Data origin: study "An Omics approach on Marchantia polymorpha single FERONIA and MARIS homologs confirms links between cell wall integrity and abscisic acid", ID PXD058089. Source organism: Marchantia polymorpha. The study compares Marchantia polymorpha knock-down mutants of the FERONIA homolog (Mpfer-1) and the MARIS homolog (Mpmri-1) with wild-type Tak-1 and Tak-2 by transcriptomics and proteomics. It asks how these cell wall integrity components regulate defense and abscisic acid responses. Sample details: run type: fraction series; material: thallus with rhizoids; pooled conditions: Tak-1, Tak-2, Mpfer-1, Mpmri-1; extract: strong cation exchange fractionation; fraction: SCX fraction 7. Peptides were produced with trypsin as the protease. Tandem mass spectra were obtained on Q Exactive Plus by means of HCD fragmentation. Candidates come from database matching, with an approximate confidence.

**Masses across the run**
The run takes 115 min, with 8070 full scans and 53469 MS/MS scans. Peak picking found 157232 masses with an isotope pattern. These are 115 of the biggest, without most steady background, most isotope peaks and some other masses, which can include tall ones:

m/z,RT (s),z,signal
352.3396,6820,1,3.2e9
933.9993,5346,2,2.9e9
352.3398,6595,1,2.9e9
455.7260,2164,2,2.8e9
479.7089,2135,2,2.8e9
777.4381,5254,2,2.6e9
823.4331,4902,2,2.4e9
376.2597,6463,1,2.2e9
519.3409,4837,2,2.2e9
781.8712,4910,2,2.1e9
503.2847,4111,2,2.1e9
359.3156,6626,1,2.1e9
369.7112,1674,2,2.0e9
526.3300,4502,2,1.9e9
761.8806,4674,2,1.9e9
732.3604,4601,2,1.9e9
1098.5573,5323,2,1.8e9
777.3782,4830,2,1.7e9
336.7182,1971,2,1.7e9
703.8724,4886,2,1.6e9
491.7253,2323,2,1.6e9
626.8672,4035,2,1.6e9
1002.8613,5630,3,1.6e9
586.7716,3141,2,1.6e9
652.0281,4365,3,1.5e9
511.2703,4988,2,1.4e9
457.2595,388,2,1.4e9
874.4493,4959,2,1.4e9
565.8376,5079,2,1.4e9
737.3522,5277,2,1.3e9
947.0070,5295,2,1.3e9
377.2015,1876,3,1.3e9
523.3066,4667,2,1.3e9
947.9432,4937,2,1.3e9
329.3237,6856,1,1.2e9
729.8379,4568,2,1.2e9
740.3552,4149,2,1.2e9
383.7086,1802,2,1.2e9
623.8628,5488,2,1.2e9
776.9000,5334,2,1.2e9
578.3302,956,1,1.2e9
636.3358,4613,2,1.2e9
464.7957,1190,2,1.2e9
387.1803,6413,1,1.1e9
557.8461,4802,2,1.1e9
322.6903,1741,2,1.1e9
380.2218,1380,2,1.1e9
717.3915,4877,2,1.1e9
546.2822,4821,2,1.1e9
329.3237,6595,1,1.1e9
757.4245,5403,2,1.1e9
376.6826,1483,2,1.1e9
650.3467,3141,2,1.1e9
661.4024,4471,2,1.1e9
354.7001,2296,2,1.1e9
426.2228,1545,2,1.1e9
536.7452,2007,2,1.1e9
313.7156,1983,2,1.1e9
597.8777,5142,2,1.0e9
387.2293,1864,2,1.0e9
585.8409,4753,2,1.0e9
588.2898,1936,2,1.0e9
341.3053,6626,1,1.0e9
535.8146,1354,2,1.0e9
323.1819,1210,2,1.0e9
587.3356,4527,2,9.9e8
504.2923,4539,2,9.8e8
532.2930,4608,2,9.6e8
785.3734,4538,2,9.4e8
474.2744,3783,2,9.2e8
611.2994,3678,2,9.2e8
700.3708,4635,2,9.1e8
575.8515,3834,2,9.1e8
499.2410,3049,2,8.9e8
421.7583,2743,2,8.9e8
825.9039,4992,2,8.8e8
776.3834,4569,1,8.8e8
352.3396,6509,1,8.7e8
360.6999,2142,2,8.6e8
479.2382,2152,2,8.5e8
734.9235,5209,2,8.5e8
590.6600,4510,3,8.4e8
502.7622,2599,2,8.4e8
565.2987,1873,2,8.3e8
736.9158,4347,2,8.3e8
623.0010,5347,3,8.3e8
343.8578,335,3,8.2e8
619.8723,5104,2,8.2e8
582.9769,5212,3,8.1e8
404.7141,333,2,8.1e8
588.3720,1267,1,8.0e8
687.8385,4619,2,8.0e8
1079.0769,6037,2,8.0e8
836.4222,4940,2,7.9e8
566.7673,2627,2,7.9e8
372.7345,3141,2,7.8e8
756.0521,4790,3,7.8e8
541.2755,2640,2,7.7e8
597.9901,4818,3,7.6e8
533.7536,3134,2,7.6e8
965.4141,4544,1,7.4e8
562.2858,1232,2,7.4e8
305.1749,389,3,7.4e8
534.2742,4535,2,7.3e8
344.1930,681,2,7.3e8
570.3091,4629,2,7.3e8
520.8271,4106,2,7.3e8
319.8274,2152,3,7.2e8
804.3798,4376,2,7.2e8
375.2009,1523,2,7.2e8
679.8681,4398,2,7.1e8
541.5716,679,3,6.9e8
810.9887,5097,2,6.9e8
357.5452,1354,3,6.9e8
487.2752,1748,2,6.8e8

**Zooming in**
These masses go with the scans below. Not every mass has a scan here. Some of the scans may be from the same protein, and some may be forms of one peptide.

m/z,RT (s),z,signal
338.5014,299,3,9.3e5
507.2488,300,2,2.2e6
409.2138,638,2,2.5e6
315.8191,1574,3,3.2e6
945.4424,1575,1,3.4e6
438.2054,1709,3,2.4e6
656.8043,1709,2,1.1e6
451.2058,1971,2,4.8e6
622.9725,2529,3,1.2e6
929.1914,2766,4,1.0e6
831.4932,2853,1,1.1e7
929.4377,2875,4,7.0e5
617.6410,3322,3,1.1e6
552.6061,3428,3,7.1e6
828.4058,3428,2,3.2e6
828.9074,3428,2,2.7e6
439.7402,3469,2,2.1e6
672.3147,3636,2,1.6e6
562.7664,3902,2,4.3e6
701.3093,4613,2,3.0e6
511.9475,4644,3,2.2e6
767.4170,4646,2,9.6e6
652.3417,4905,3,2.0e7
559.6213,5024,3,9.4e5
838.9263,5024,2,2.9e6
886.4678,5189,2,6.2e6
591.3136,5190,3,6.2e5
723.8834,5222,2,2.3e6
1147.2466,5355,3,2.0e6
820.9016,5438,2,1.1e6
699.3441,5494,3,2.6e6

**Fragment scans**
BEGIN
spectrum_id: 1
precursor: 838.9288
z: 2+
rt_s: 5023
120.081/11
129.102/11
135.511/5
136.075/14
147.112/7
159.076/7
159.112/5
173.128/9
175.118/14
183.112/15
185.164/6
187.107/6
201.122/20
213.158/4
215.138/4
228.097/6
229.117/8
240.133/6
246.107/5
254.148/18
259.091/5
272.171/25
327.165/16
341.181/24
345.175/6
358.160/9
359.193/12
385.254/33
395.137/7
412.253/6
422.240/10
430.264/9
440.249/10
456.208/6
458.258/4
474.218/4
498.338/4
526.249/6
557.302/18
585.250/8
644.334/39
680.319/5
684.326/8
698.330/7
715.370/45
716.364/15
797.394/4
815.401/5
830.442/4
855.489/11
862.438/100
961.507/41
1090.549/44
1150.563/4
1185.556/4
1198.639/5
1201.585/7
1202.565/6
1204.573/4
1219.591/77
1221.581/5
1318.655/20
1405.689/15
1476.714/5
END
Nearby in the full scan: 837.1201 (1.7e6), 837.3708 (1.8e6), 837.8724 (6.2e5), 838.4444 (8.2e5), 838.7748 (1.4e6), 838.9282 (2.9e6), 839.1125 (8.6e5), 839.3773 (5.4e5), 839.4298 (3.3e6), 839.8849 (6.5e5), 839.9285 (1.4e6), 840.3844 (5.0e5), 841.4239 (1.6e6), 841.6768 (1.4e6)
Suggested sequence: LSASVEEVFASGDLPR (confidence 99%)
Ion assignments: y8 at 862.438, y11 at 1219.591, y7 at 715.370, y10 at 1090.549, y9 at 961.507, y6 at 644.334, y3 at 385.254, y2 at 272.171, b4-18 at 341.181, b2 at 201.122, y12 at 1318.655, y5 at 557.302, b3-18 at 254.148, b14 at 1405.689, b2-18 at 183.112, y1 at 175.118, b4 at 359.193, immonium F at 120.081, b5-18 at 440.249, a2 at 173.128, internal VEE at 358.160, a5 at 430.264, internal VE at 229.117, internal SA at 159.076, y11-18 at 1201.585, b7-18 at 698.330, internal SAS-18 at 228.097, internal SV at 187.107, internal SASV at 345.175, y11-17 at 1202.565, internal SAS at 246.107, internal EE at 259.091, y14 at 1476.714, internal SV-28 at 159.112, b8-18 at 797.394, b5 at 458.258

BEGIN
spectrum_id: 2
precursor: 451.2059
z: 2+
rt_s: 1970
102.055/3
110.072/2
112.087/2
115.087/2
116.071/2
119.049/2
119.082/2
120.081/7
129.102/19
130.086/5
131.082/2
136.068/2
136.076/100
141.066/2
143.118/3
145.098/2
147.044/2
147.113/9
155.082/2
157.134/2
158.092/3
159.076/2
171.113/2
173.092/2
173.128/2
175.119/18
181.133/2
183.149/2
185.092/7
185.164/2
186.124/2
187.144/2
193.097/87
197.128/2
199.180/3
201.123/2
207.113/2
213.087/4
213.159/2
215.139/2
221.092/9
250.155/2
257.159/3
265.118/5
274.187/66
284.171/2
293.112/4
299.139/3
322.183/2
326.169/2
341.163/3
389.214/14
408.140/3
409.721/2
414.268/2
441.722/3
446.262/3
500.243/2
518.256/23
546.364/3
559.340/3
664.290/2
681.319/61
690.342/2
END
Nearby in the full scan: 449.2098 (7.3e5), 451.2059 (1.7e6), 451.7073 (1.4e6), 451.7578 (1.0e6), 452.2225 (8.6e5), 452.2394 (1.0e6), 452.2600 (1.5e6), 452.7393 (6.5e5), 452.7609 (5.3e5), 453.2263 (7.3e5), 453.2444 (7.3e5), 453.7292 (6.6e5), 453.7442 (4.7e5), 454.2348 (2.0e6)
Suggested sequence: GYYEDVR (confidence 99%)
Ion assignments: immonium Y at 136.076, a2 at 193.097, y2 at 274.187, y5 at 681.319, y4 at 518.256, y1 at 175.119, y3 at 389.214, b2 at 221.092, internal YE-28 at 265.118, internal YE at 293.112, y1-17 at 158.092, internal YED at 408.140, y5^2 at 341.163, immonium E at 102.055, y2-17 at 257.159, y4-18 at 500.243, immonium R-17 at 112.087, y5-17 at 664.290

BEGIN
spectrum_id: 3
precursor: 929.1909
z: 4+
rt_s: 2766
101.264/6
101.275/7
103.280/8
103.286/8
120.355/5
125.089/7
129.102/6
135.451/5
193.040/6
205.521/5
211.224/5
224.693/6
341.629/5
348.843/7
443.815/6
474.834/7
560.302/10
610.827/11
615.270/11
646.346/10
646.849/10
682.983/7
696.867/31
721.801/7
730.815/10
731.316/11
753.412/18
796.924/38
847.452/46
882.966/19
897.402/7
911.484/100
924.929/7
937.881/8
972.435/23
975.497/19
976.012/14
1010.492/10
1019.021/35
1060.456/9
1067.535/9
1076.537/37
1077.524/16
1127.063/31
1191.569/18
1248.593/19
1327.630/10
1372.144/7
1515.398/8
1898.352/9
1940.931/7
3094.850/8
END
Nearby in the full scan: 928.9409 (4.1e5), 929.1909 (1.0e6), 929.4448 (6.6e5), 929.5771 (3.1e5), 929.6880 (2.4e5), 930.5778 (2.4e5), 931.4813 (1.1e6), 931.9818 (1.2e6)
Suggested sequence: KAENGDAGTGASGTNETDSQGATSLTATGRPPGPGPGATR with an M+1 precursor (confidence 90%)
Ion assignments: y20^2 at 911.484, y18^2 at 847.452, y17^2 at 796.924, y23^2 at 1076.537, y22^2 at 1019.021, y15^2 at 696.867, y24^2 at 1127.063, b11 at 972.435, y19^2 at 882.966, y21^2 at 975.497, y26^2 at 1248.593, y16^2 at 753.412, y25^2 at 1191.569, b16^2 iso1 at 731.316, b6 at 615.270, y13^2 at 610.827, y14^2 iso1 at 646.849, y12^2 at 560.302, b16^2 at 730.815, y14^2 at 646.346, y28^2 at 1327.630, y23-18^2 at 1067.535, b20-17^2 at 937.881, b16-18^2 at 721.801

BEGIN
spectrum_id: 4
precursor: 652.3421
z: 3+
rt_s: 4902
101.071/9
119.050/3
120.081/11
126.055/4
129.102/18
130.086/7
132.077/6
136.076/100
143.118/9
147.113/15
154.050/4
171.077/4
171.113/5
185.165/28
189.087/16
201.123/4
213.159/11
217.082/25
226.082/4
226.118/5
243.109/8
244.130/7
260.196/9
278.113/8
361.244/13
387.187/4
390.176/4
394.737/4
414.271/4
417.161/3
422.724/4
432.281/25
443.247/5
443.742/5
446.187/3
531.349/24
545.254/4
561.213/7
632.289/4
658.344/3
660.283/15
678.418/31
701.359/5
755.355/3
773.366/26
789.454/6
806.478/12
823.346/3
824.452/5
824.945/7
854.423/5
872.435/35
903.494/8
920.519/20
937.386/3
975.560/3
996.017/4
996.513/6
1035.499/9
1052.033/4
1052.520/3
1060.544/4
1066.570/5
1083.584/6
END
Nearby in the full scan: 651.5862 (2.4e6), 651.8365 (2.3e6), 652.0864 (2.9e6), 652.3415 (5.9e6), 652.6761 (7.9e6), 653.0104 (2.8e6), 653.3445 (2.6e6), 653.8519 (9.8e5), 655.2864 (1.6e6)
Suggested sequence: LVDKSDDVYNQFVATLK (confidence 99%)
Ion assignments: immonium Y at 136.076, b8 at 872.435, y6 at 678.418, a2 at 185.165, b7 at 773.366, y4 at 432.281, y5 at 531.349, y8 at 920.519, y1-18 at 129.102, y1 at 147.113, y3 at 361.244, y7 at 806.478, b2 at 213.159, immonium F at 120.081, immonium Q at 101.071, internal VA-28 at 143.118, y2 at 260.196, b9 at 1035.499, internal YN at 278.113, y8-17 at 903.494, internal NQ at 243.109, internal DK at 244.130, y1-17 at 130.086, y9 at 1083.584, y7-17 at 789.454, b8-18 at 854.423, internal VA at 171.113, y7-18^2 at 394.737, internal NQF at 390.176, b7^2 at 387.187, y4-18 at 414.271, b6 at 658.344, internal DKSD at 446.187, internal SDDV at 417.161, b7-18 at 755.355

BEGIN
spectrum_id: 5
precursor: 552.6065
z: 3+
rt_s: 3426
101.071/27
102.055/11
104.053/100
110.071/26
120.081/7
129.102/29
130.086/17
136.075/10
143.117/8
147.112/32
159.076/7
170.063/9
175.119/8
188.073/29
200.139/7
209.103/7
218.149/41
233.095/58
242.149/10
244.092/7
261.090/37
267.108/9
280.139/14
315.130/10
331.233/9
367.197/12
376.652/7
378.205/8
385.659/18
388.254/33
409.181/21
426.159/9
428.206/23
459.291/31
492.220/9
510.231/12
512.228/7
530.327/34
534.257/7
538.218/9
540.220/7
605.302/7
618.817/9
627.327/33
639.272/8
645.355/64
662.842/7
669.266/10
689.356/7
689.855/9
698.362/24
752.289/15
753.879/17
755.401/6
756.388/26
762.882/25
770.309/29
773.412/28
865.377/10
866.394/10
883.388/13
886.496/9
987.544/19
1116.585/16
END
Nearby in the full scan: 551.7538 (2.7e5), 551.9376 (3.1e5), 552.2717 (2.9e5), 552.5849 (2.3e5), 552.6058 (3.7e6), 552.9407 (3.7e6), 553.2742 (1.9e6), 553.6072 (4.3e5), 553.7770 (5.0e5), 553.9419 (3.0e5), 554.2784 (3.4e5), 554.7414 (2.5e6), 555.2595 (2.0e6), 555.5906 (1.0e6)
Suggested sequence: MEAAHETLQDAAGLAK (confidence 99%)
Ion assignments: immonium M at 104.053, y7 at 645.355, a2 at 233.095, y2 at 218.149, b2 at 261.090, y6 at 530.327, y12^2 at 627.327, y4 at 388.254, y1 at 147.112, y5 at 459.291, y1-18 at 129.102, b7 at 770.309, y8 at 773.412, immonium Q at 101.071, immonium H at 110.071, y8-17 at 756.388, y15^2 at 762.882, y14^2 at 698.362, internal EAAH at 409.181, y10 at 987.544, b7^2 at 385.659, y15-18^2 at 753.879, y1-17 at 130.086, y11 at 1116.585, internal AAH at 280.139, b8 at 883.388, immonium E at 102.055, b6 at 669.266, internal QDA at 315.130, b8-18 at 865.377, internal LQ at 242.149, y12-17^2 at 618.817, y9 at 886.496, internal HE at 267.108, y3 at 331.233, y14-17^2 at 689.855, y8-18^2 at 378.205, b5 at 540.220, y14-18^2 at 689.356, internal QD at 244.092, a5 at 512.228, y13^2 at 662.842, y2-18 at 200.139, internal AH at 209.103, b7-18^2 at 376.652, y8-18 at 755.401

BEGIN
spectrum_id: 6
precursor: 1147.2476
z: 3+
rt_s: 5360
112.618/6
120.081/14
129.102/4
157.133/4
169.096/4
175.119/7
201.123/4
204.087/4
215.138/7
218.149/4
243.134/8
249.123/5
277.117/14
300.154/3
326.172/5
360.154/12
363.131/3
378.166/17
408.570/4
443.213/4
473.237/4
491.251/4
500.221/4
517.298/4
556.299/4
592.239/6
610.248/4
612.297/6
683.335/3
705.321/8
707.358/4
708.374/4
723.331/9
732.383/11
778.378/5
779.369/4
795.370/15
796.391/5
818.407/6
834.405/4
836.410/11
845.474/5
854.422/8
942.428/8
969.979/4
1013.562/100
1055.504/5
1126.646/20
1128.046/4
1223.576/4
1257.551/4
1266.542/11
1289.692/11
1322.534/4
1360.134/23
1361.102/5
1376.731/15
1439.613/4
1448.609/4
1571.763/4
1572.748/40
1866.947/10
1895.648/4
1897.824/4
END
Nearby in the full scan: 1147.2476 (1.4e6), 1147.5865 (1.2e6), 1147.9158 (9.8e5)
Suggested sequence: not identified

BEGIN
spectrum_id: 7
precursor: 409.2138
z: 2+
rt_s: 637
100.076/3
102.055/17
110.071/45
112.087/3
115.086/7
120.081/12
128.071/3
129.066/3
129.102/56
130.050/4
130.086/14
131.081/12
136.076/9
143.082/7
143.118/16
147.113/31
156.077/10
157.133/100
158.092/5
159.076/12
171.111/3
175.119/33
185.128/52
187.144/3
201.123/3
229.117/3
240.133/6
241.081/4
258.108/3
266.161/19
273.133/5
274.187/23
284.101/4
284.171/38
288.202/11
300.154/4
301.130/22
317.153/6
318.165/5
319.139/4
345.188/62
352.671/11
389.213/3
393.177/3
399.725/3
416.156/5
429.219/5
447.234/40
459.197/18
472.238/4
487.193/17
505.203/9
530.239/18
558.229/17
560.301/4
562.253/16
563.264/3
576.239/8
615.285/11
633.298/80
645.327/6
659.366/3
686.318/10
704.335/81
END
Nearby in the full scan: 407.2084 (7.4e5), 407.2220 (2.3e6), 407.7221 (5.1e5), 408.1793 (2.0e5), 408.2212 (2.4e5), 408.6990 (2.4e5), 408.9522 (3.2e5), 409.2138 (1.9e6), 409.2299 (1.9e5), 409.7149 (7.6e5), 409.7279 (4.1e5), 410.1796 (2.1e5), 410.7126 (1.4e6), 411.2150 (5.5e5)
Suggested sequence: LAADYHK (confidence 99%)
Ion assignments: a2 at 157.133, y6 at 704.335, y5 at 633.298, y1-18 at 129.102, b2 at 185.128, immonium H at 110.071, y3 at 447.234, y2 at 284.171, y1 at 147.113, internal YH at 301.130, y2-18 at 266.161, internal ADYH at 487.193, y1-17 at 130.086, y6^2 at 352.671, y5-18 at 615.285, y6-18 at 686.318, immonium Y at 136.076, internal AA-28 at 115.086, internal AA at 143.082, y5^2 at 317.153, internal DYH at 416.156, internal YH-28 at 273.133, internal AAD at 258.108

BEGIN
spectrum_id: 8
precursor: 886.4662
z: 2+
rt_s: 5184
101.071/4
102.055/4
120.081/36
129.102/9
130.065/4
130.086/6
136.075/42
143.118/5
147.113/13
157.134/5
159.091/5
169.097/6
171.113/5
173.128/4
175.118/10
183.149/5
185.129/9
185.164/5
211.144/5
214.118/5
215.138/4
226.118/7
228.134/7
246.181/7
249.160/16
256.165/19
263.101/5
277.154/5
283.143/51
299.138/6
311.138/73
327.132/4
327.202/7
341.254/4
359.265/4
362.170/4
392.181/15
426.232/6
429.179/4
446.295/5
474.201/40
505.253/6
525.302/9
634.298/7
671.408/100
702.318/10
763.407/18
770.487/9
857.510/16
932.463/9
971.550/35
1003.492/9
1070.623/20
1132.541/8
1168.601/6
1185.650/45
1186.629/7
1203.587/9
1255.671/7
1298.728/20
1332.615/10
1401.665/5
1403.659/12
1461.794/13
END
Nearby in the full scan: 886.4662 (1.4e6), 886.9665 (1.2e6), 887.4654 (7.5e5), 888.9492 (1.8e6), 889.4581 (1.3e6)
Suggested sequence: FYYIDVNSVPQSLVK (confidence 99%)
Ion assignments: y6 at 671.408, b2 at 311.138, a2 at 283.143, y11 at 1185.650, immonium Y at 136.075, b3 at 474.201, immonium F at 120.081, y9 at 971.550, y10 at 1070.623, y12 at 1298.728, internal YI-28 at 249.160, y8 at 857.510, internal YID at 392.181, y13 at 1461.794, y1 at 147.113, b5 at 702.318, internal PQSLV at 525.302, y1-18 at 129.102, y2 at 246.181, internal PQ at 226.118, internal PQSL at 426.232, internal YY-28 at 299.138, y1-17 at 130.086, internal YI at 277.154, internal VN at 214.118, y4 at 446.295, y3 at 359.265, y3-18 at 341.254, immonium Q at 101.071, internal YY at 327.132

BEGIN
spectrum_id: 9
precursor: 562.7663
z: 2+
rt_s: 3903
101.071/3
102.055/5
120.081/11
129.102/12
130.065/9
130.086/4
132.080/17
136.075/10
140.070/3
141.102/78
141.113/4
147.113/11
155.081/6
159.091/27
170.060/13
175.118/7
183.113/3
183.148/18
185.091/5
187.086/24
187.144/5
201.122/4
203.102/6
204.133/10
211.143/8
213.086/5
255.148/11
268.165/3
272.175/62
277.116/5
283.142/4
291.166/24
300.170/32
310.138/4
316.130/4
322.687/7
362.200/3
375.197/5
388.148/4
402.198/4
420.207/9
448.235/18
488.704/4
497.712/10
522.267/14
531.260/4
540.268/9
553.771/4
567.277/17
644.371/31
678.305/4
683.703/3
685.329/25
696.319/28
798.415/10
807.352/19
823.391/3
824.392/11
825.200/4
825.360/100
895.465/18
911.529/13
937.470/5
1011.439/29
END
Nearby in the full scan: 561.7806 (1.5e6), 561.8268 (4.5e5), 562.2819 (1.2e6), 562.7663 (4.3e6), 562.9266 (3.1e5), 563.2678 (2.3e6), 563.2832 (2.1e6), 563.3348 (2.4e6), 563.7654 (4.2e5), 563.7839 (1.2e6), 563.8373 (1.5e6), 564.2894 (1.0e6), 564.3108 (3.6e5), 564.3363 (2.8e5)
Suggested sequence: LWEEFESGK (confidence 99%)
Ion assignments: y7 at 825.360, a2 at 272.175, b2 at 300.170, y8 at 1011.439, y6 at 696.319, immonium W at 159.091, y3 at 291.166, y7-18 at 807.352, y5 at 567.277, y1-18 at 129.102, immonium F at 120.081, y1 at 147.113, y2 at 204.133, y8-17^2 at 497.712, y4 at 420.207, immonium E at 102.055, internal EF at 277.116, internal WE at 316.130, y1-17 at 130.086, y6-18 at 678.305, y4-18 at 402.198
Probably mixed in: ETPLYFAER, charge 2, m/z 563.28; its peaks: y1 at 175.118, y3 at 375.197, y4 at 522.267, y5 at 685.329, y6 at 798.415, y7 at 895.465

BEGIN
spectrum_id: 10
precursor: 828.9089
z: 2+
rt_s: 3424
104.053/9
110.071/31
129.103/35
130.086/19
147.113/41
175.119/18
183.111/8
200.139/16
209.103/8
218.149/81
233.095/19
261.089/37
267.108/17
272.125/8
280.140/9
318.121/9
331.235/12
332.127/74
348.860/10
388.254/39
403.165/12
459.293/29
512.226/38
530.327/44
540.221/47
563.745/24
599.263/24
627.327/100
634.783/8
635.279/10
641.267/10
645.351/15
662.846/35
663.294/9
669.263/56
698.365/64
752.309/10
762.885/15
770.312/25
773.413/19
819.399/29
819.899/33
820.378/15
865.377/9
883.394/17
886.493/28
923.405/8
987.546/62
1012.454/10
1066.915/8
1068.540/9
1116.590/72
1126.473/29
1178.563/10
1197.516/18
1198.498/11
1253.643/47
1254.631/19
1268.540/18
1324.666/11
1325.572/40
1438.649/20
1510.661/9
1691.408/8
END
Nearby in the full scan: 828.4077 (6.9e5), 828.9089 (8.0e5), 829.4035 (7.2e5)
Suggested sequence: MEAAHETLQDAAGLAK with an M+1 precursor (confidence 99%)
Ion assignments: y12^2 at 627.327, y2 at 218.149, b3 at 332.127, y11 at 1116.590, y14^2 at 698.365, y10 at 987.546, b6 at 669.263, y12 at 1253.643, b5 at 540.221, y6 at 530.327, y1 at 147.113, b13 at 1325.572, y4 at 388.254, a5 at 512.226, b2 at 261.089, y13^2 at 662.846, y1-18 at 129.103, parent-17^2 at 819.899, immonium H at 110.071, y5 at 459.293, parent-18^2 at 819.399, b10 at 1126.473, y9 at 886.493, b7 at 770.312, b11^2 at 599.263, b10^2 at 563.745, b14 at 1438.649, y1-17 at 130.086, y8 at 773.413, a2 at 233.095, b11 at 1197.516, b12 at 1268.540, b8 at 883.394, internal HE at 267.108, y2-18 at 200.139, y7 at 645.351, y15^2 at 762.885, b4 at 403.165, y3 at 331.235, y13 at 1324.666, a6 at 641.267, b7-18 at 752.309, b13^2 at 663.294, internal AAH at 280.140, b8-18 at 865.377, immonium M at 104.053, b12^2 at 634.783, internal AH at 209.103, internal EAA at 272.125

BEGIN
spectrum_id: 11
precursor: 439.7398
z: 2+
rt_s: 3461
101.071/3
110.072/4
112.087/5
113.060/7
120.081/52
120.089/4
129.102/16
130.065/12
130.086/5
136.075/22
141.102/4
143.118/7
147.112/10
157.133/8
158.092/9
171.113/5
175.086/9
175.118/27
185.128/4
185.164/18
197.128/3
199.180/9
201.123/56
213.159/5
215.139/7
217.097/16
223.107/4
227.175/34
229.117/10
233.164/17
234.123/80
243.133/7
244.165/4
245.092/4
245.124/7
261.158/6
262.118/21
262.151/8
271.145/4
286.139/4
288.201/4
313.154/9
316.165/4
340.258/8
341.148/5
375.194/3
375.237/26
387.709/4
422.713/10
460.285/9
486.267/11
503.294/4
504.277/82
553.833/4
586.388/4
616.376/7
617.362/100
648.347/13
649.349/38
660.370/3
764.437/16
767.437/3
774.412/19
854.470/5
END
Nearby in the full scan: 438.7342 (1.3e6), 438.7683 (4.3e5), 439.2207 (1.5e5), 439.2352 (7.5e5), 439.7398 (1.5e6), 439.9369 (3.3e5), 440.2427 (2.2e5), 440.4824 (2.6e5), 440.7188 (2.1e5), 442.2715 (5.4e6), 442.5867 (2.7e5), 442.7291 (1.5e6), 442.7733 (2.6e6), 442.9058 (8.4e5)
Suggested sequence: NFIELSR (confidence 99%)
Ion assignments: y5 at 617.362, y4 at 504.277, a2 at 234.123, internal LS at 201.123, immonium F at 120.081, y1 at 175.118, y3 at 375.237, b2 at 262.118, internal FI-28 at 233.164, y6 at 764.437, y4-18 at 486.267, y1-17 at 158.092, y2 at 262.151, y2-17 at 245.124, internal IE at 243.133, internal IE-28 at 215.139, internal FI at 261.158, immonium R-17 at 112.087, b2-17 at 245.092

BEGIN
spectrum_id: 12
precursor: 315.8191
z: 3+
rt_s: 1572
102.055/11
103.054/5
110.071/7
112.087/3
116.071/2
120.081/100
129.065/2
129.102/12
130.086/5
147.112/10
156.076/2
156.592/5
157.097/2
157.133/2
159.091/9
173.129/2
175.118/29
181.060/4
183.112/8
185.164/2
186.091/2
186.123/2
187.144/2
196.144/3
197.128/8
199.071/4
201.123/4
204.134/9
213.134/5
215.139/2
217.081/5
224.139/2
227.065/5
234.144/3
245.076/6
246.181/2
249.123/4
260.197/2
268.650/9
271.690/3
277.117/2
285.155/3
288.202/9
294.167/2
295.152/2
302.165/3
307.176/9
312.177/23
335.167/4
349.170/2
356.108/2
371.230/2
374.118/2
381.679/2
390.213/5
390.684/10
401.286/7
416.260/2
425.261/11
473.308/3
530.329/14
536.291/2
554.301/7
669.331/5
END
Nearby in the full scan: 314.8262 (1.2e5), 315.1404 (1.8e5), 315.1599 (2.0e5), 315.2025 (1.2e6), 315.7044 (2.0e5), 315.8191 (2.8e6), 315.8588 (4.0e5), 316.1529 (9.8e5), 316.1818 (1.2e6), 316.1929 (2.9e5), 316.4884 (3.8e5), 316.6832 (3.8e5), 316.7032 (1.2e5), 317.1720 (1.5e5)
Suggested sequence: FEDEIHR (confidence 99%)
Ion assignments: immonium F at 120.081, y1 at 175.118, y2 at 312.177, immonium E at 102.055, y3 at 425.261, y6-18^2 at 390.684, y4-18^2 at 268.650, immonium H at 110.071, y4 at 554.301, internal ED at 245.076, y2^2 at 156.592, internal ED-18 at 227.065, y5 at 669.331, internal ED-28 at 217.081, y3^2 at 213.134, y5^2 at 335.167, a2 at 249.123, immonium R-17 at 112.087, internal EDE-18 at 356.108, b2 at 277.117, y2-18 at 294.167, y2-17 at 295.152, y4-18 at 536.291, internal EDE at 374.118

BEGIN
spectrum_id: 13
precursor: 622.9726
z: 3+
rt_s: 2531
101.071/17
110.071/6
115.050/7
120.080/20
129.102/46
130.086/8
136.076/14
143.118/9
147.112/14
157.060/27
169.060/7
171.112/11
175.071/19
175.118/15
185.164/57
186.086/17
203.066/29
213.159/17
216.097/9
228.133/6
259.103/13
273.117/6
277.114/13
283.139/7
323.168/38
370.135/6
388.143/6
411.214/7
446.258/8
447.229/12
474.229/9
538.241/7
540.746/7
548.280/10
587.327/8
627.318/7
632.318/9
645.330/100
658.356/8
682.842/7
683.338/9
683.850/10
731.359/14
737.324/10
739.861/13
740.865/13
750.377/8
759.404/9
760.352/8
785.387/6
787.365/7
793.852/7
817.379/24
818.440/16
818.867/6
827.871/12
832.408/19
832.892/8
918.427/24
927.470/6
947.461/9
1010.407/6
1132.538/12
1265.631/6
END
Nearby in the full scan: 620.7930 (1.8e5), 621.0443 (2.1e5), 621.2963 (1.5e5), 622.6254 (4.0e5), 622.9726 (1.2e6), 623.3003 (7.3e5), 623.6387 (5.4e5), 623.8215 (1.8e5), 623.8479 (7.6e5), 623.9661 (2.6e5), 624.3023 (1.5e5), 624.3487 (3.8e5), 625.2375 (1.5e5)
Suggested sequence: VIKDFM[Oxidation]AQTGDPTNTGR (confidence 99%)
Ion assignments: y6 at 645.330, a2 at 185.164, y6^2 at 323.168, y9 at 918.427, y8 at 817.379, immonium F at 120.080, b2 at 213.159, immonium Q at 101.071, y1 at 175.118, y4 at 447.229, y15^2 at 827.871, y5 at 548.280, internal TN at 216.097, y7 at 760.352, b6 at 750.377, b7^2 at 411.214, y6-18 at 627.318, y15-18^2 at 818.867, internal NTG at 273.117

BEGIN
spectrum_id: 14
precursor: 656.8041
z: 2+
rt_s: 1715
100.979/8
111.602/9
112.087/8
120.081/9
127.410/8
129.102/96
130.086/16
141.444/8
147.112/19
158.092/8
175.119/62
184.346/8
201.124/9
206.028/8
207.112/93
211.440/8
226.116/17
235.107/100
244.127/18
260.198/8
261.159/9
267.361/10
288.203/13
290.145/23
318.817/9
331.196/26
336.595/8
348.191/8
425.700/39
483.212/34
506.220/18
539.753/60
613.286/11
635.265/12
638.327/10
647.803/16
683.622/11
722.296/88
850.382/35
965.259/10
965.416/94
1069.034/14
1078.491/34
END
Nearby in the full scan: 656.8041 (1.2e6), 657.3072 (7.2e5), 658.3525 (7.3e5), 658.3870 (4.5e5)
Suggested sequence: SFIDKSESEDR (confidence 99%)
Ion assignments: b2 at 235.107, y8 at 965.416, a2 at 207.112, y6 at 722.296, y1 at 175.119, y9^2 at 539.753, y7^2 at 425.700, y7 at 850.382, y8^2 at 483.212, y9 at 1078.491, y2 at 290.145, y4 at 506.220, internal DK at 244.127, parent-18^2 at 647.803, y5 at 635.265, y10^2 at 613.286, immonium F at 120.081, internal FI at 261.159, b3 at 348.191, y1-17 at 158.092, immonium R-17 at 112.087

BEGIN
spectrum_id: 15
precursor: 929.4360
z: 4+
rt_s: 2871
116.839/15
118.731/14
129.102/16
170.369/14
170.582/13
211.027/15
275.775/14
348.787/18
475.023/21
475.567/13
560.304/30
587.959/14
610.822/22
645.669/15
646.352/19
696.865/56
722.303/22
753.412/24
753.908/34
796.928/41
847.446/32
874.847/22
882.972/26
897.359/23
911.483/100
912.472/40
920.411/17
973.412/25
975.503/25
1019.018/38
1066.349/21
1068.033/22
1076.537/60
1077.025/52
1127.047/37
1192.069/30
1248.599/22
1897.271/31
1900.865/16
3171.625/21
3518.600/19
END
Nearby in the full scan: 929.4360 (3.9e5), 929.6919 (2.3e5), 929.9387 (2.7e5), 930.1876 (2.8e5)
Suggested sequence: KAEN[Deamidated]GDAGTGASGTNETDSQGATSLTATGRPPGPGPGATR with an M+1 precursor (confidence 90%)
Ion assignments: y20^2 at 911.483, y23^2 at 1076.537, y15^2 at 696.865, y17^2 at 796.928, y22^2 at 1019.018, y24^2 at 1127.047, y16^2 iso1 at 753.908, y18^2 at 847.446, y12^2 at 560.304, y19^2 at 882.972, y21^2 at 975.503, b11 at 973.412, y16^2 at 753.412, y13^2 at 610.822, y26^2 at 1248.599, y23-17^2 at 1068.033, b16-18^2 at 722.303, y14^2 at 646.352

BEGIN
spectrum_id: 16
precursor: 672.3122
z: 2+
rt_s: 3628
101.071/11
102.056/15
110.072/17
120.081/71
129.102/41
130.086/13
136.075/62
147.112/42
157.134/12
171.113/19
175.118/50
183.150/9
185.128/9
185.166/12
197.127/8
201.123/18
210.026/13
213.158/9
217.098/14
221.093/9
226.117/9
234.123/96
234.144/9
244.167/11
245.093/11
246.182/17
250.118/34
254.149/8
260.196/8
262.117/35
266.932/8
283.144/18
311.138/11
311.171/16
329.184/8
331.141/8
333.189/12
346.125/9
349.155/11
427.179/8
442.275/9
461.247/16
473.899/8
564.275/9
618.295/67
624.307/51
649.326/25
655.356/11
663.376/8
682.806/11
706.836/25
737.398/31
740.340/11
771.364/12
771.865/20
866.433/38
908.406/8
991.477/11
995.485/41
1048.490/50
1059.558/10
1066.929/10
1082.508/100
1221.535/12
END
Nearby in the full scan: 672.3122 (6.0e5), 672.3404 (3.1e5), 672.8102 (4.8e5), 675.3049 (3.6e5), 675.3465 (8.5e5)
Suggested sequence: NFSEEIYQSAR (confidence 99%)
Ion assignments: y9 at 1082.508, a2 at 234.123, immonium F at 120.081, immonium Y at 136.075, y5 at 624.307, y1 at 175.118, y8 at 995.485, y7 at 866.433, b2 at 262.117, y6 at 737.398, y4 at 461.247, immonium E at 102.056, y3 at 333.189, immonium Q at 101.071, b3 at 349.155, b2-17 at 245.093, internal SEE at 346.125, b3-18 at 331.141

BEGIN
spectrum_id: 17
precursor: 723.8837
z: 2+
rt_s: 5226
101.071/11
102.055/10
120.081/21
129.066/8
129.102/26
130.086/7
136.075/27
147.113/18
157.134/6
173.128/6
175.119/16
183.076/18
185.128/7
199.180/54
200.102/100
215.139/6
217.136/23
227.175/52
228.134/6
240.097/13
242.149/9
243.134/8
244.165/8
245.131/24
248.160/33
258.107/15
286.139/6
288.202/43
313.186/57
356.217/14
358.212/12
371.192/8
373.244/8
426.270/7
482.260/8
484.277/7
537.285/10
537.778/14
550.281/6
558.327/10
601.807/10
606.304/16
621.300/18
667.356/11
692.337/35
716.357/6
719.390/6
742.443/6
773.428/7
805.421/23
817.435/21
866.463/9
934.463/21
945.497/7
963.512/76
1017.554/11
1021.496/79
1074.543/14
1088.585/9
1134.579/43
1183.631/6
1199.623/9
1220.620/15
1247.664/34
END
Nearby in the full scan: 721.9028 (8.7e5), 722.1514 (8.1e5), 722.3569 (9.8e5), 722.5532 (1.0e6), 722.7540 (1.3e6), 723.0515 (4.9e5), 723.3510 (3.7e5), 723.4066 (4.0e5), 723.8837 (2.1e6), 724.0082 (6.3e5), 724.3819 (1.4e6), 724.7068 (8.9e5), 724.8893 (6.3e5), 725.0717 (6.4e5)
Suggested sequence: AQLLSEIASMDIR (confidence 99%)
Ion assignments: b2 at 200.102, y9 at 1021.496, b3 at 313.186, internal LL-28 at 199.180, internal LL at 227.175, y10 at 1134.579, y2 at 288.202, y6 at 692.337, y11 at 1247.664, y7 at 805.421, y8 at 934.463, y5 at 621.300, b2-17 at 183.076, y1 at 175.119, immonium Q at 101.071, immonium E at 102.055, internal QL at 242.149, internal EI at 243.134, b4 at 426.270, internal IA at 185.128, internal EI-28 at 215.139, internal IA-28 at 157.134

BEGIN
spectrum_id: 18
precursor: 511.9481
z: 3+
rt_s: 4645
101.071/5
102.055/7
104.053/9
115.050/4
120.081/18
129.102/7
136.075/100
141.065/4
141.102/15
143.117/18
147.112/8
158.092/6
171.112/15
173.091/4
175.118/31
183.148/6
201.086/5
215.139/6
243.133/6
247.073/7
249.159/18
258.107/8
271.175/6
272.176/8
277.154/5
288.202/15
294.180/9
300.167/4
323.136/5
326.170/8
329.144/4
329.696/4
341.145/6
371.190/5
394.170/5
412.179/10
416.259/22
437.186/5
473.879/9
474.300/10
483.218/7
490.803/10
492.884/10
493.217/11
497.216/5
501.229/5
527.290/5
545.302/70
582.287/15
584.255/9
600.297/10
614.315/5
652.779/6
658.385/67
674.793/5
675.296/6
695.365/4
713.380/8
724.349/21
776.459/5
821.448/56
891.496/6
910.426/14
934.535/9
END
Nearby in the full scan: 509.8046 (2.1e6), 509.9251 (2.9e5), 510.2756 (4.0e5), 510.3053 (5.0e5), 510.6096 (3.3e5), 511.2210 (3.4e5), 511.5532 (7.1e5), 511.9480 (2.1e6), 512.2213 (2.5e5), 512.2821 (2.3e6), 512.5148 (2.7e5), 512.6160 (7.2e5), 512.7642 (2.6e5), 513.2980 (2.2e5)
Suggested sequence: VAEGATALYIEQIR (confidence 99%)
Ion assignments: immonium Y at 136.075, y4 at 545.302, y5 at 658.385, y6 at 821.448, y1 at 175.118, y3 at 416.259, a2 at 143.117, internal LY-28 at 249.159, b2 at 171.112, y2 at 288.202, b7-18 at 582.287, b7 at 600.297, y7 at 934.535, internal EQ at 258.107, b8 at 713.380, immonium E at 102.055, y2-17 at 271.175, internal IE-28 at 215.139, internal IE at 243.133, y1-17 at 158.092, immonium Q at 101.071, internal LY at 277.154, internal IEQ at 371.190, internal AE at 201.086, y4-18 at 527.290, b8-18 at 695.365, y5^2 at 329.696, internal AEGA at 329.144, internal AT at 173.091

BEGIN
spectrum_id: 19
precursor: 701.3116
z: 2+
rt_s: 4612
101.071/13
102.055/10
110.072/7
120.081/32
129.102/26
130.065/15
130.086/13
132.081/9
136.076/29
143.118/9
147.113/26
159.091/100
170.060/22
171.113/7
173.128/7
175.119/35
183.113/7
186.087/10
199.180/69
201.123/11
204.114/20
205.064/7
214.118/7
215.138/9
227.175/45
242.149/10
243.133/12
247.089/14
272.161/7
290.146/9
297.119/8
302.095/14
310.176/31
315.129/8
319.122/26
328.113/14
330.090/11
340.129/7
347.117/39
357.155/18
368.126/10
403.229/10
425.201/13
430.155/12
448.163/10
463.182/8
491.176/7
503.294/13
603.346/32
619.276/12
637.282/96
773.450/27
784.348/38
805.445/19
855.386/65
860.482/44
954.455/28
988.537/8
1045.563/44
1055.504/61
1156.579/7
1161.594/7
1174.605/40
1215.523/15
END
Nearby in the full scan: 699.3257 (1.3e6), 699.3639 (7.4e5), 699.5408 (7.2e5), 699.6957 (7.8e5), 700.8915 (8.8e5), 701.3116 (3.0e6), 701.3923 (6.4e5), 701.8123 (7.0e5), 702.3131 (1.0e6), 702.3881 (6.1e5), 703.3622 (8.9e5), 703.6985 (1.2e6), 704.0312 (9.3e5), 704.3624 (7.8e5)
Suggested sequence: WC[Carbamidomethyl]TVAFPDDYK (confidence 99%)
Ion assignments: immonium W at 159.091, y5 at 637.282, y7 at 855.386, y9 at 1055.504, b2 at 347.117, y6 at 784.348, immonium F at 120.081, y2 at 310.176, immonium Y at 136.076, y8 at 954.455, y1-18 at 129.102, y1 at 147.113, a2 at 319.122, y10 at 1215.523, internal PDD at 328.113, y3 at 425.201, y1-17 at 130.086, b3-18 at 430.155, y5-18 at 619.276, internal TV at 201.123, b3 at 448.163, internal VA-28 at 143.118, internal PDDY at 491.176, internal TV-28 at 173.128, internal TV-18 at 183.113, internal TVA at 272.161, internal VA at 171.113

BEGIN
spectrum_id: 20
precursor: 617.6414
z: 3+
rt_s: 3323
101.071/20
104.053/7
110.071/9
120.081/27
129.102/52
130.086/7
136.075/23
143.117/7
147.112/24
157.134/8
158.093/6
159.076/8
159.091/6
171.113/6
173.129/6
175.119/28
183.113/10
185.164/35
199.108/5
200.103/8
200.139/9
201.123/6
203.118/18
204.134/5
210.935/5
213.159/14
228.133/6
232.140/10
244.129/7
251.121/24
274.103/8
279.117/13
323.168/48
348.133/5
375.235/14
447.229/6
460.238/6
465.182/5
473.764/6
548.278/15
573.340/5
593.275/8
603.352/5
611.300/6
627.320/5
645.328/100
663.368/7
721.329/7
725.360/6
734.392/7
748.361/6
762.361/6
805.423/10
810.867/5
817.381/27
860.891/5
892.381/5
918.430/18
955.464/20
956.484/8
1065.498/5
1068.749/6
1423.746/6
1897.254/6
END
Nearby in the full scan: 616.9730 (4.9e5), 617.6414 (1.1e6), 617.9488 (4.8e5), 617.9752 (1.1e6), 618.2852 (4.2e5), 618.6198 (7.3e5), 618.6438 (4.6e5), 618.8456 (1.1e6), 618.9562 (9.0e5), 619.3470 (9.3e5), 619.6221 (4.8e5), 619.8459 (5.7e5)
Relative to scan 13, the neutral mass is about 15.99 Da lighter. Recurring here: scan 13's b2, y1, y4, y5, y6, y6^2, y8 and y9. Shifted by that mass: scan 13's b6 to 734.392.
Suggested sequence: VIKDFMAQTGDPTNTGR (confidence 99%)
Ion assignments: y6 at 645.328, y6^2 at 323.168, a2 at 185.164, y1 at 175.119, immonium F at 120.081, y8 at 817.381, internal FM-28 at 251.121, immonium Q at 101.071, y9 at 918.430, y5 at 548.278, b2 at 213.159, internal FM at 279.117, b7 at 805.423, y2 at 232.140, internal AQ at 200.103, internal TG at 159.076, internal TGD at 274.103, b6 at 734.392, immonium M at 104.053, internal KD at 244.129, y4 at 447.229, y1-17 at 158.093, internal PT-28 at 171.113, y15-18^2 at 810.867, internal DFMA at 465.182, b5 at 603.352, y6-18 at 627.320, internal PT at 199.108

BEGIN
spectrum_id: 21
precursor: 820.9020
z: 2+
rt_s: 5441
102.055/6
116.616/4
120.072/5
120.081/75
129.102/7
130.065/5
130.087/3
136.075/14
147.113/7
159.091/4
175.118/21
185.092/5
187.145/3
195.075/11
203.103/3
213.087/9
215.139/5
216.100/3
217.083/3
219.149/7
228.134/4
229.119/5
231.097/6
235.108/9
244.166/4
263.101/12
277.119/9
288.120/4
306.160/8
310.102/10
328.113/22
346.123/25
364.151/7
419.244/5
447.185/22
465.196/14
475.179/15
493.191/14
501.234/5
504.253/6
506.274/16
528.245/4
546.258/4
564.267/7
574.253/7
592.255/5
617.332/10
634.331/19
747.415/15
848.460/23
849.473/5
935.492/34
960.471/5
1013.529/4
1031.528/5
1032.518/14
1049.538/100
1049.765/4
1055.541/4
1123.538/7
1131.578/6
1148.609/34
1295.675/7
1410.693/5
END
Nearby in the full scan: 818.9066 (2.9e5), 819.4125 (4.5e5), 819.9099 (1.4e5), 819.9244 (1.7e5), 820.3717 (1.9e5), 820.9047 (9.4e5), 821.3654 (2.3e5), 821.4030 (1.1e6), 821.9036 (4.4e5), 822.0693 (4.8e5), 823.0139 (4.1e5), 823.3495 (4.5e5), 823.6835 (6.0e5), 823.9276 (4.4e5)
Suggested sequence: ETDFVNSTIQSLMR (confidence 99%)
Ion assignments: y9 at 1049.538, immonium F at 120.081, y8 at 935.492, y10 at 1148.609, b3 at 346.123, y7 at 848.460, b3-18 at 328.113, y1 at 175.118, y5 at 634.331, y4 at 506.274, y6 at 747.415, b4-18 at 475.179, a4 at 465.196, b4 at 493.191, y9-17 at 1032.518, internal DF at 263.101, internal DF-28 at 235.108, b2-18 at 213.087, y2 at 306.160, y11 at 1295.675, a5 at 564.267, b5-18 at 574.253, internal TDF at 364.151, a1 at 102.055, y10-17 at 1131.578, b2 at 231.097, y12 at 1410.693, internal TI at 215.139, y9-18 at 1031.528, b5 at 592.255, y3 at 419.244, internal TI-28 at 187.145, internal TD at 217.083, a2 at 203.103

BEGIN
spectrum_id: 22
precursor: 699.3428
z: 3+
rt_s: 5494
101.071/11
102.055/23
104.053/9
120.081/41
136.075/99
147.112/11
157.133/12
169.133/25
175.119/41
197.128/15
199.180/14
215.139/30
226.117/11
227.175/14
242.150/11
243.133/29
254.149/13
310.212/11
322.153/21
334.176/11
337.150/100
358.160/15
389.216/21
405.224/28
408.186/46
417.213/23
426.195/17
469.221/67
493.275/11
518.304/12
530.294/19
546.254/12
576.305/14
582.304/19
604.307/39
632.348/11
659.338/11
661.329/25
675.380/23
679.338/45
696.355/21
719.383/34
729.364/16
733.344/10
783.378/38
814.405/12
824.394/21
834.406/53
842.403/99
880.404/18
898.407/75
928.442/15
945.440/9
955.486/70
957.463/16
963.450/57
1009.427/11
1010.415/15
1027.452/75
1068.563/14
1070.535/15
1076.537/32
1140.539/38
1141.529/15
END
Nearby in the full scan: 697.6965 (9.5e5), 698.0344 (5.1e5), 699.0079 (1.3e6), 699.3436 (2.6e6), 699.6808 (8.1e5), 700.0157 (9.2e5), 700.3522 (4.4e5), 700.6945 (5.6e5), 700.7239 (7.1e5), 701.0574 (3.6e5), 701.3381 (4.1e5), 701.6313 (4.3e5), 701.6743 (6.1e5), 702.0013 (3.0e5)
Suggested sequence: EPQAPVGYILEDSNIFM[Oxidation]R with an M+1 precursor (confidence 99%)
Ion assignments: b3-18 at 337.150, immonium Y at 136.075, b8 at 842.403, y8 at 1027.452, y7 at 898.407, b9 at 955.486, y3 at 469.221, y8-64 at 963.450, y7-64 at 834.406, b4-18 at 408.186, b7 at 679.338, y1 at 175.119, immonium F at 120.081, b6-18 at 604.307, y9 at 1140.539, y6 at 783.378, y6-64 at 719.383, y9-64 at 1076.537, internal LE-28 at 215.139, internal LE at 243.133, y3-64 at 405.224, b7-18 at 661.329, internal PV-28 at 169.133, internal PVGY at 417.213, a1 at 102.055, b8-18 at 824.394, y2 at 322.153, y5 at 696.355, internal PVGYI at 530.294, y4 at 582.304, y7-18 at 880.404, b4 at 426.195, internal PV at 197.128, internal LED at 358.160, y8-17 at 1010.415, internal IL-28 at 199.180, internal IL at 227.175, b10 at 1068.563, internal PVG at 254.149, y4-64 at 518.304, a8 at 814.405, immonium Q at 101.071, internal PQ at 226.117, y8-18 at 1009.427, internal PQAPV at 493.275, y5-64 at 632.348, internal GYI at 334.176, immonium M at 104.053

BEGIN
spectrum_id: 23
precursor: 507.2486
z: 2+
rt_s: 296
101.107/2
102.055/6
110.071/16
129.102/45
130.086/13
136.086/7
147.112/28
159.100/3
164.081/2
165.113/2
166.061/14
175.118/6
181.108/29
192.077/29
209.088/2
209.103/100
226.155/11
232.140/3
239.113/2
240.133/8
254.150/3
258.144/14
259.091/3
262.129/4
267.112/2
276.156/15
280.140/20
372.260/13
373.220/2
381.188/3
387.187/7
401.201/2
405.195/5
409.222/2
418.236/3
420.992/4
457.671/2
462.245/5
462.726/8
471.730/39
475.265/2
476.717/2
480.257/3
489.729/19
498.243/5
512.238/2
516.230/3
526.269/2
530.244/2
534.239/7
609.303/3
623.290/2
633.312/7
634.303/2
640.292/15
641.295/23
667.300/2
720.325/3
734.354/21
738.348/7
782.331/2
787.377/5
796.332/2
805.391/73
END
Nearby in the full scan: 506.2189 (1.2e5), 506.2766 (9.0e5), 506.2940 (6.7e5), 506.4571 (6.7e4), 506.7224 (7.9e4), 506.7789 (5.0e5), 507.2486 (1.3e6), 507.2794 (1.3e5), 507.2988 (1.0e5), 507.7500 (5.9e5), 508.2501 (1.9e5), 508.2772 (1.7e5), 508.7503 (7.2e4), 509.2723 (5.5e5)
Suggested sequence: AHATVEEEK (confidence 99%)
Ion assignments: b2 at 209.103, y7 at 805.391, y1-18 at 129.102, y8^2 at 471.730, a2 at 181.108, y1 at 147.112, y6 at 734.354, b3 at 280.140, immonium H at 110.071, y2 at 276.156, y2-18 at 258.144, y1-17 at 130.086, y8-18^2 at 462.726, y3-18 at 387.187, b7 at 738.348, y4 at 534.239, y5 at 633.312, immonium E at 102.055, b5-18 at 462.245, y7-18 at 787.377, y3 at 405.195, parent-18^2 at 498.243, b3-18 at 262.129, b4 at 381.188, internal EE at 259.091, b6 at 609.303, y4-18 at 516.230, b5 at 480.257, b7-18 at 720.325, internal HATV at 409.222, internal ATVE at 401.201, immonium K at 101.107

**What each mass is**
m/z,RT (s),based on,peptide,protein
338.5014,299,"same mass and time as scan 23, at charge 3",AHATVEEEK,Ubiquitinyl hydrolase 1 (A0A176W4H3)
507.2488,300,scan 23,AHATVEEEK,Ubiquitinyl hydrolase 1 (A0A176W4H3)
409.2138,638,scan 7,LAADYHK,Thioredoxin domain-containing protein (A0AAF6BK08)
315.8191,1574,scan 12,FEDEIHR,peptidylprolyl isomerase (A0A176VWV3)
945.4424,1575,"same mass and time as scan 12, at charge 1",FEDEIHR,peptidylprolyl isomerase (A0A176VWV3)
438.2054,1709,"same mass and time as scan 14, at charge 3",SFIDKSESEDR,Ubiquitinyl hydrolase 1 (A0A176W4H3)
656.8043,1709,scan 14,SFIDKSESEDR,Ubiquitinyl hydrolase 1 (A0A176W4H3)
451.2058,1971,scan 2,GYYEDVR,peptidylprolyl isomerase (A0A176VWV3)
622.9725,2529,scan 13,VIKDFM[Oxidation]AQTGDPTNTGR,peptidylprolyl isomerase (A0A176VWV3)
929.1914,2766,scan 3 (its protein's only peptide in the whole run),KAENGDAGTGASGTNETDSQGATSLTATGRPPGPGPGATR with an M+1 precursor,RST domain-containing protein (A0A2R6XH39) (rests on one peptide)
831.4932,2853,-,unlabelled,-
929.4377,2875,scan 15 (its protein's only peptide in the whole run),KAEN[Deamidated]GDAGTGASGTNETDSQGATSLTATGRPPGPGPGATR with an M+1 precursor,RST domain-containing protein (A0A2R6XH39) (rests on one peptide)
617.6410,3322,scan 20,VIKDFMAQTGDPTNTGR,peptidylprolyl isomerase (A0A176VWV3)
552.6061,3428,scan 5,MEAAHETLQDAAGLAK,Conserved oligomeric Golgi complex subunit 7 (A0A176W7F1)
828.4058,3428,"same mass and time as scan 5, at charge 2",MEAAHETLQDAAGLAK,Conserved oligomeric Golgi complex subunit 7 (A0A176W7F1)
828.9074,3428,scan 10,MEAAHETLQDAAGLAK with an M+1 precursor,Conserved oligomeric Golgi complex subunit 7 (A0A176W7F1)
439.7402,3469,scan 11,NFIELSR,peptidylprolyl isomerase (A0A176VWV3)
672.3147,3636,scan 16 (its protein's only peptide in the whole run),NFSEEIYQSAR,OTU domain-containing protein (A0A2R6XJ51) (rests on one peptide)
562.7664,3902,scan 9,LWEEFESGK,Conserved oligomeric Golgi complex subunit 7 (A0A176W7F1)
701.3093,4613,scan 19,WC[Carbamidomethyl]TVAFPDDYK,Conserved oligomeric Golgi complex subunit 7 (A0A176W7F1)
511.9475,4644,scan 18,VAEGATALYIEQIR,Conserved oligomeric Golgi complex subunit 7 (A0A176W7F1)
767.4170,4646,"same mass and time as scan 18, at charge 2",VAEGATALYIEQIR,Conserved oligomeric Golgi complex subunit 7 (A0A176W7F1)
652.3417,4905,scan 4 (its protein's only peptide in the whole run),LVDKSDDVYNQFVATLK,Uncharacterized protein (A0AAF6BGF4) (rests on one peptide)
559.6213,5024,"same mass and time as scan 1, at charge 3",LSASVEEVFASGDLPR,Conserved oligomeric Golgi complex subunit 7 (A0A176W7F1)
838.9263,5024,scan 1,LSASVEEVFASGDLPR,Conserved oligomeric Golgi complex subunit 7 (A0A176W7F1)
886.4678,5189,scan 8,FYYIDVNSVPQSLVK,Thioredoxin domain-containing protein (A0AAF6BK08)
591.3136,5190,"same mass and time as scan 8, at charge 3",FYYIDVNSVPQSLVK,Thioredoxin domain-containing protein (A0AAF6BK08)
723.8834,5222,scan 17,AQLLSEIASMDIR,Conserved oligomeric Golgi complex subunit 7 (A0A176W7F1)
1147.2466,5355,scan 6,unlabelled,-
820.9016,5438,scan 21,ETDFVNSTIQSLMR,Ubiquitinyl hydrolase 1 (A0A176W4H3)
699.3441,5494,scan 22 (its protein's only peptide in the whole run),EPQAPVGYILEDSNIFM[Oxidation]R with an M+1 precursor,Phospholipid scramblase (A0AAF6BB05) (rests on one peptide)

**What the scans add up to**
- Scans 1, 5, 9, 10, 17, 18 and 19: 6 peptides of Conserved oligomeric Golgi complex subunit 7 (AXG93_1335s1450, A0A176W7F1). These scans cover residues 117-148, 234-242, 290-300, 406-418 and 750-763 of its 840 residues.
- Scans 2, 11, 12, 13 and 20: 4 peptides of peptidylprolyl isomerase (AXG93_2931s1260, A0A176VWV3). These scans cover residues 178-184, 186-192, 196-212 and 222-228 of its 306 residues.
- Scans 7 and 8: 2 peptides of Thioredoxin domain-containing protein (Mp_5g19290, A0AAF6BK08). These scans cover residues 233-239 and 243-257 of its 303 residues.
- Scans 14, 21 and 23: 3 peptides of Ubiquitinyl hydrolase 1 (AXG93_3911s1140, A0A176W4H3). These scans cover residues 1531-1544 and 1654-1673 of its 1858 residues.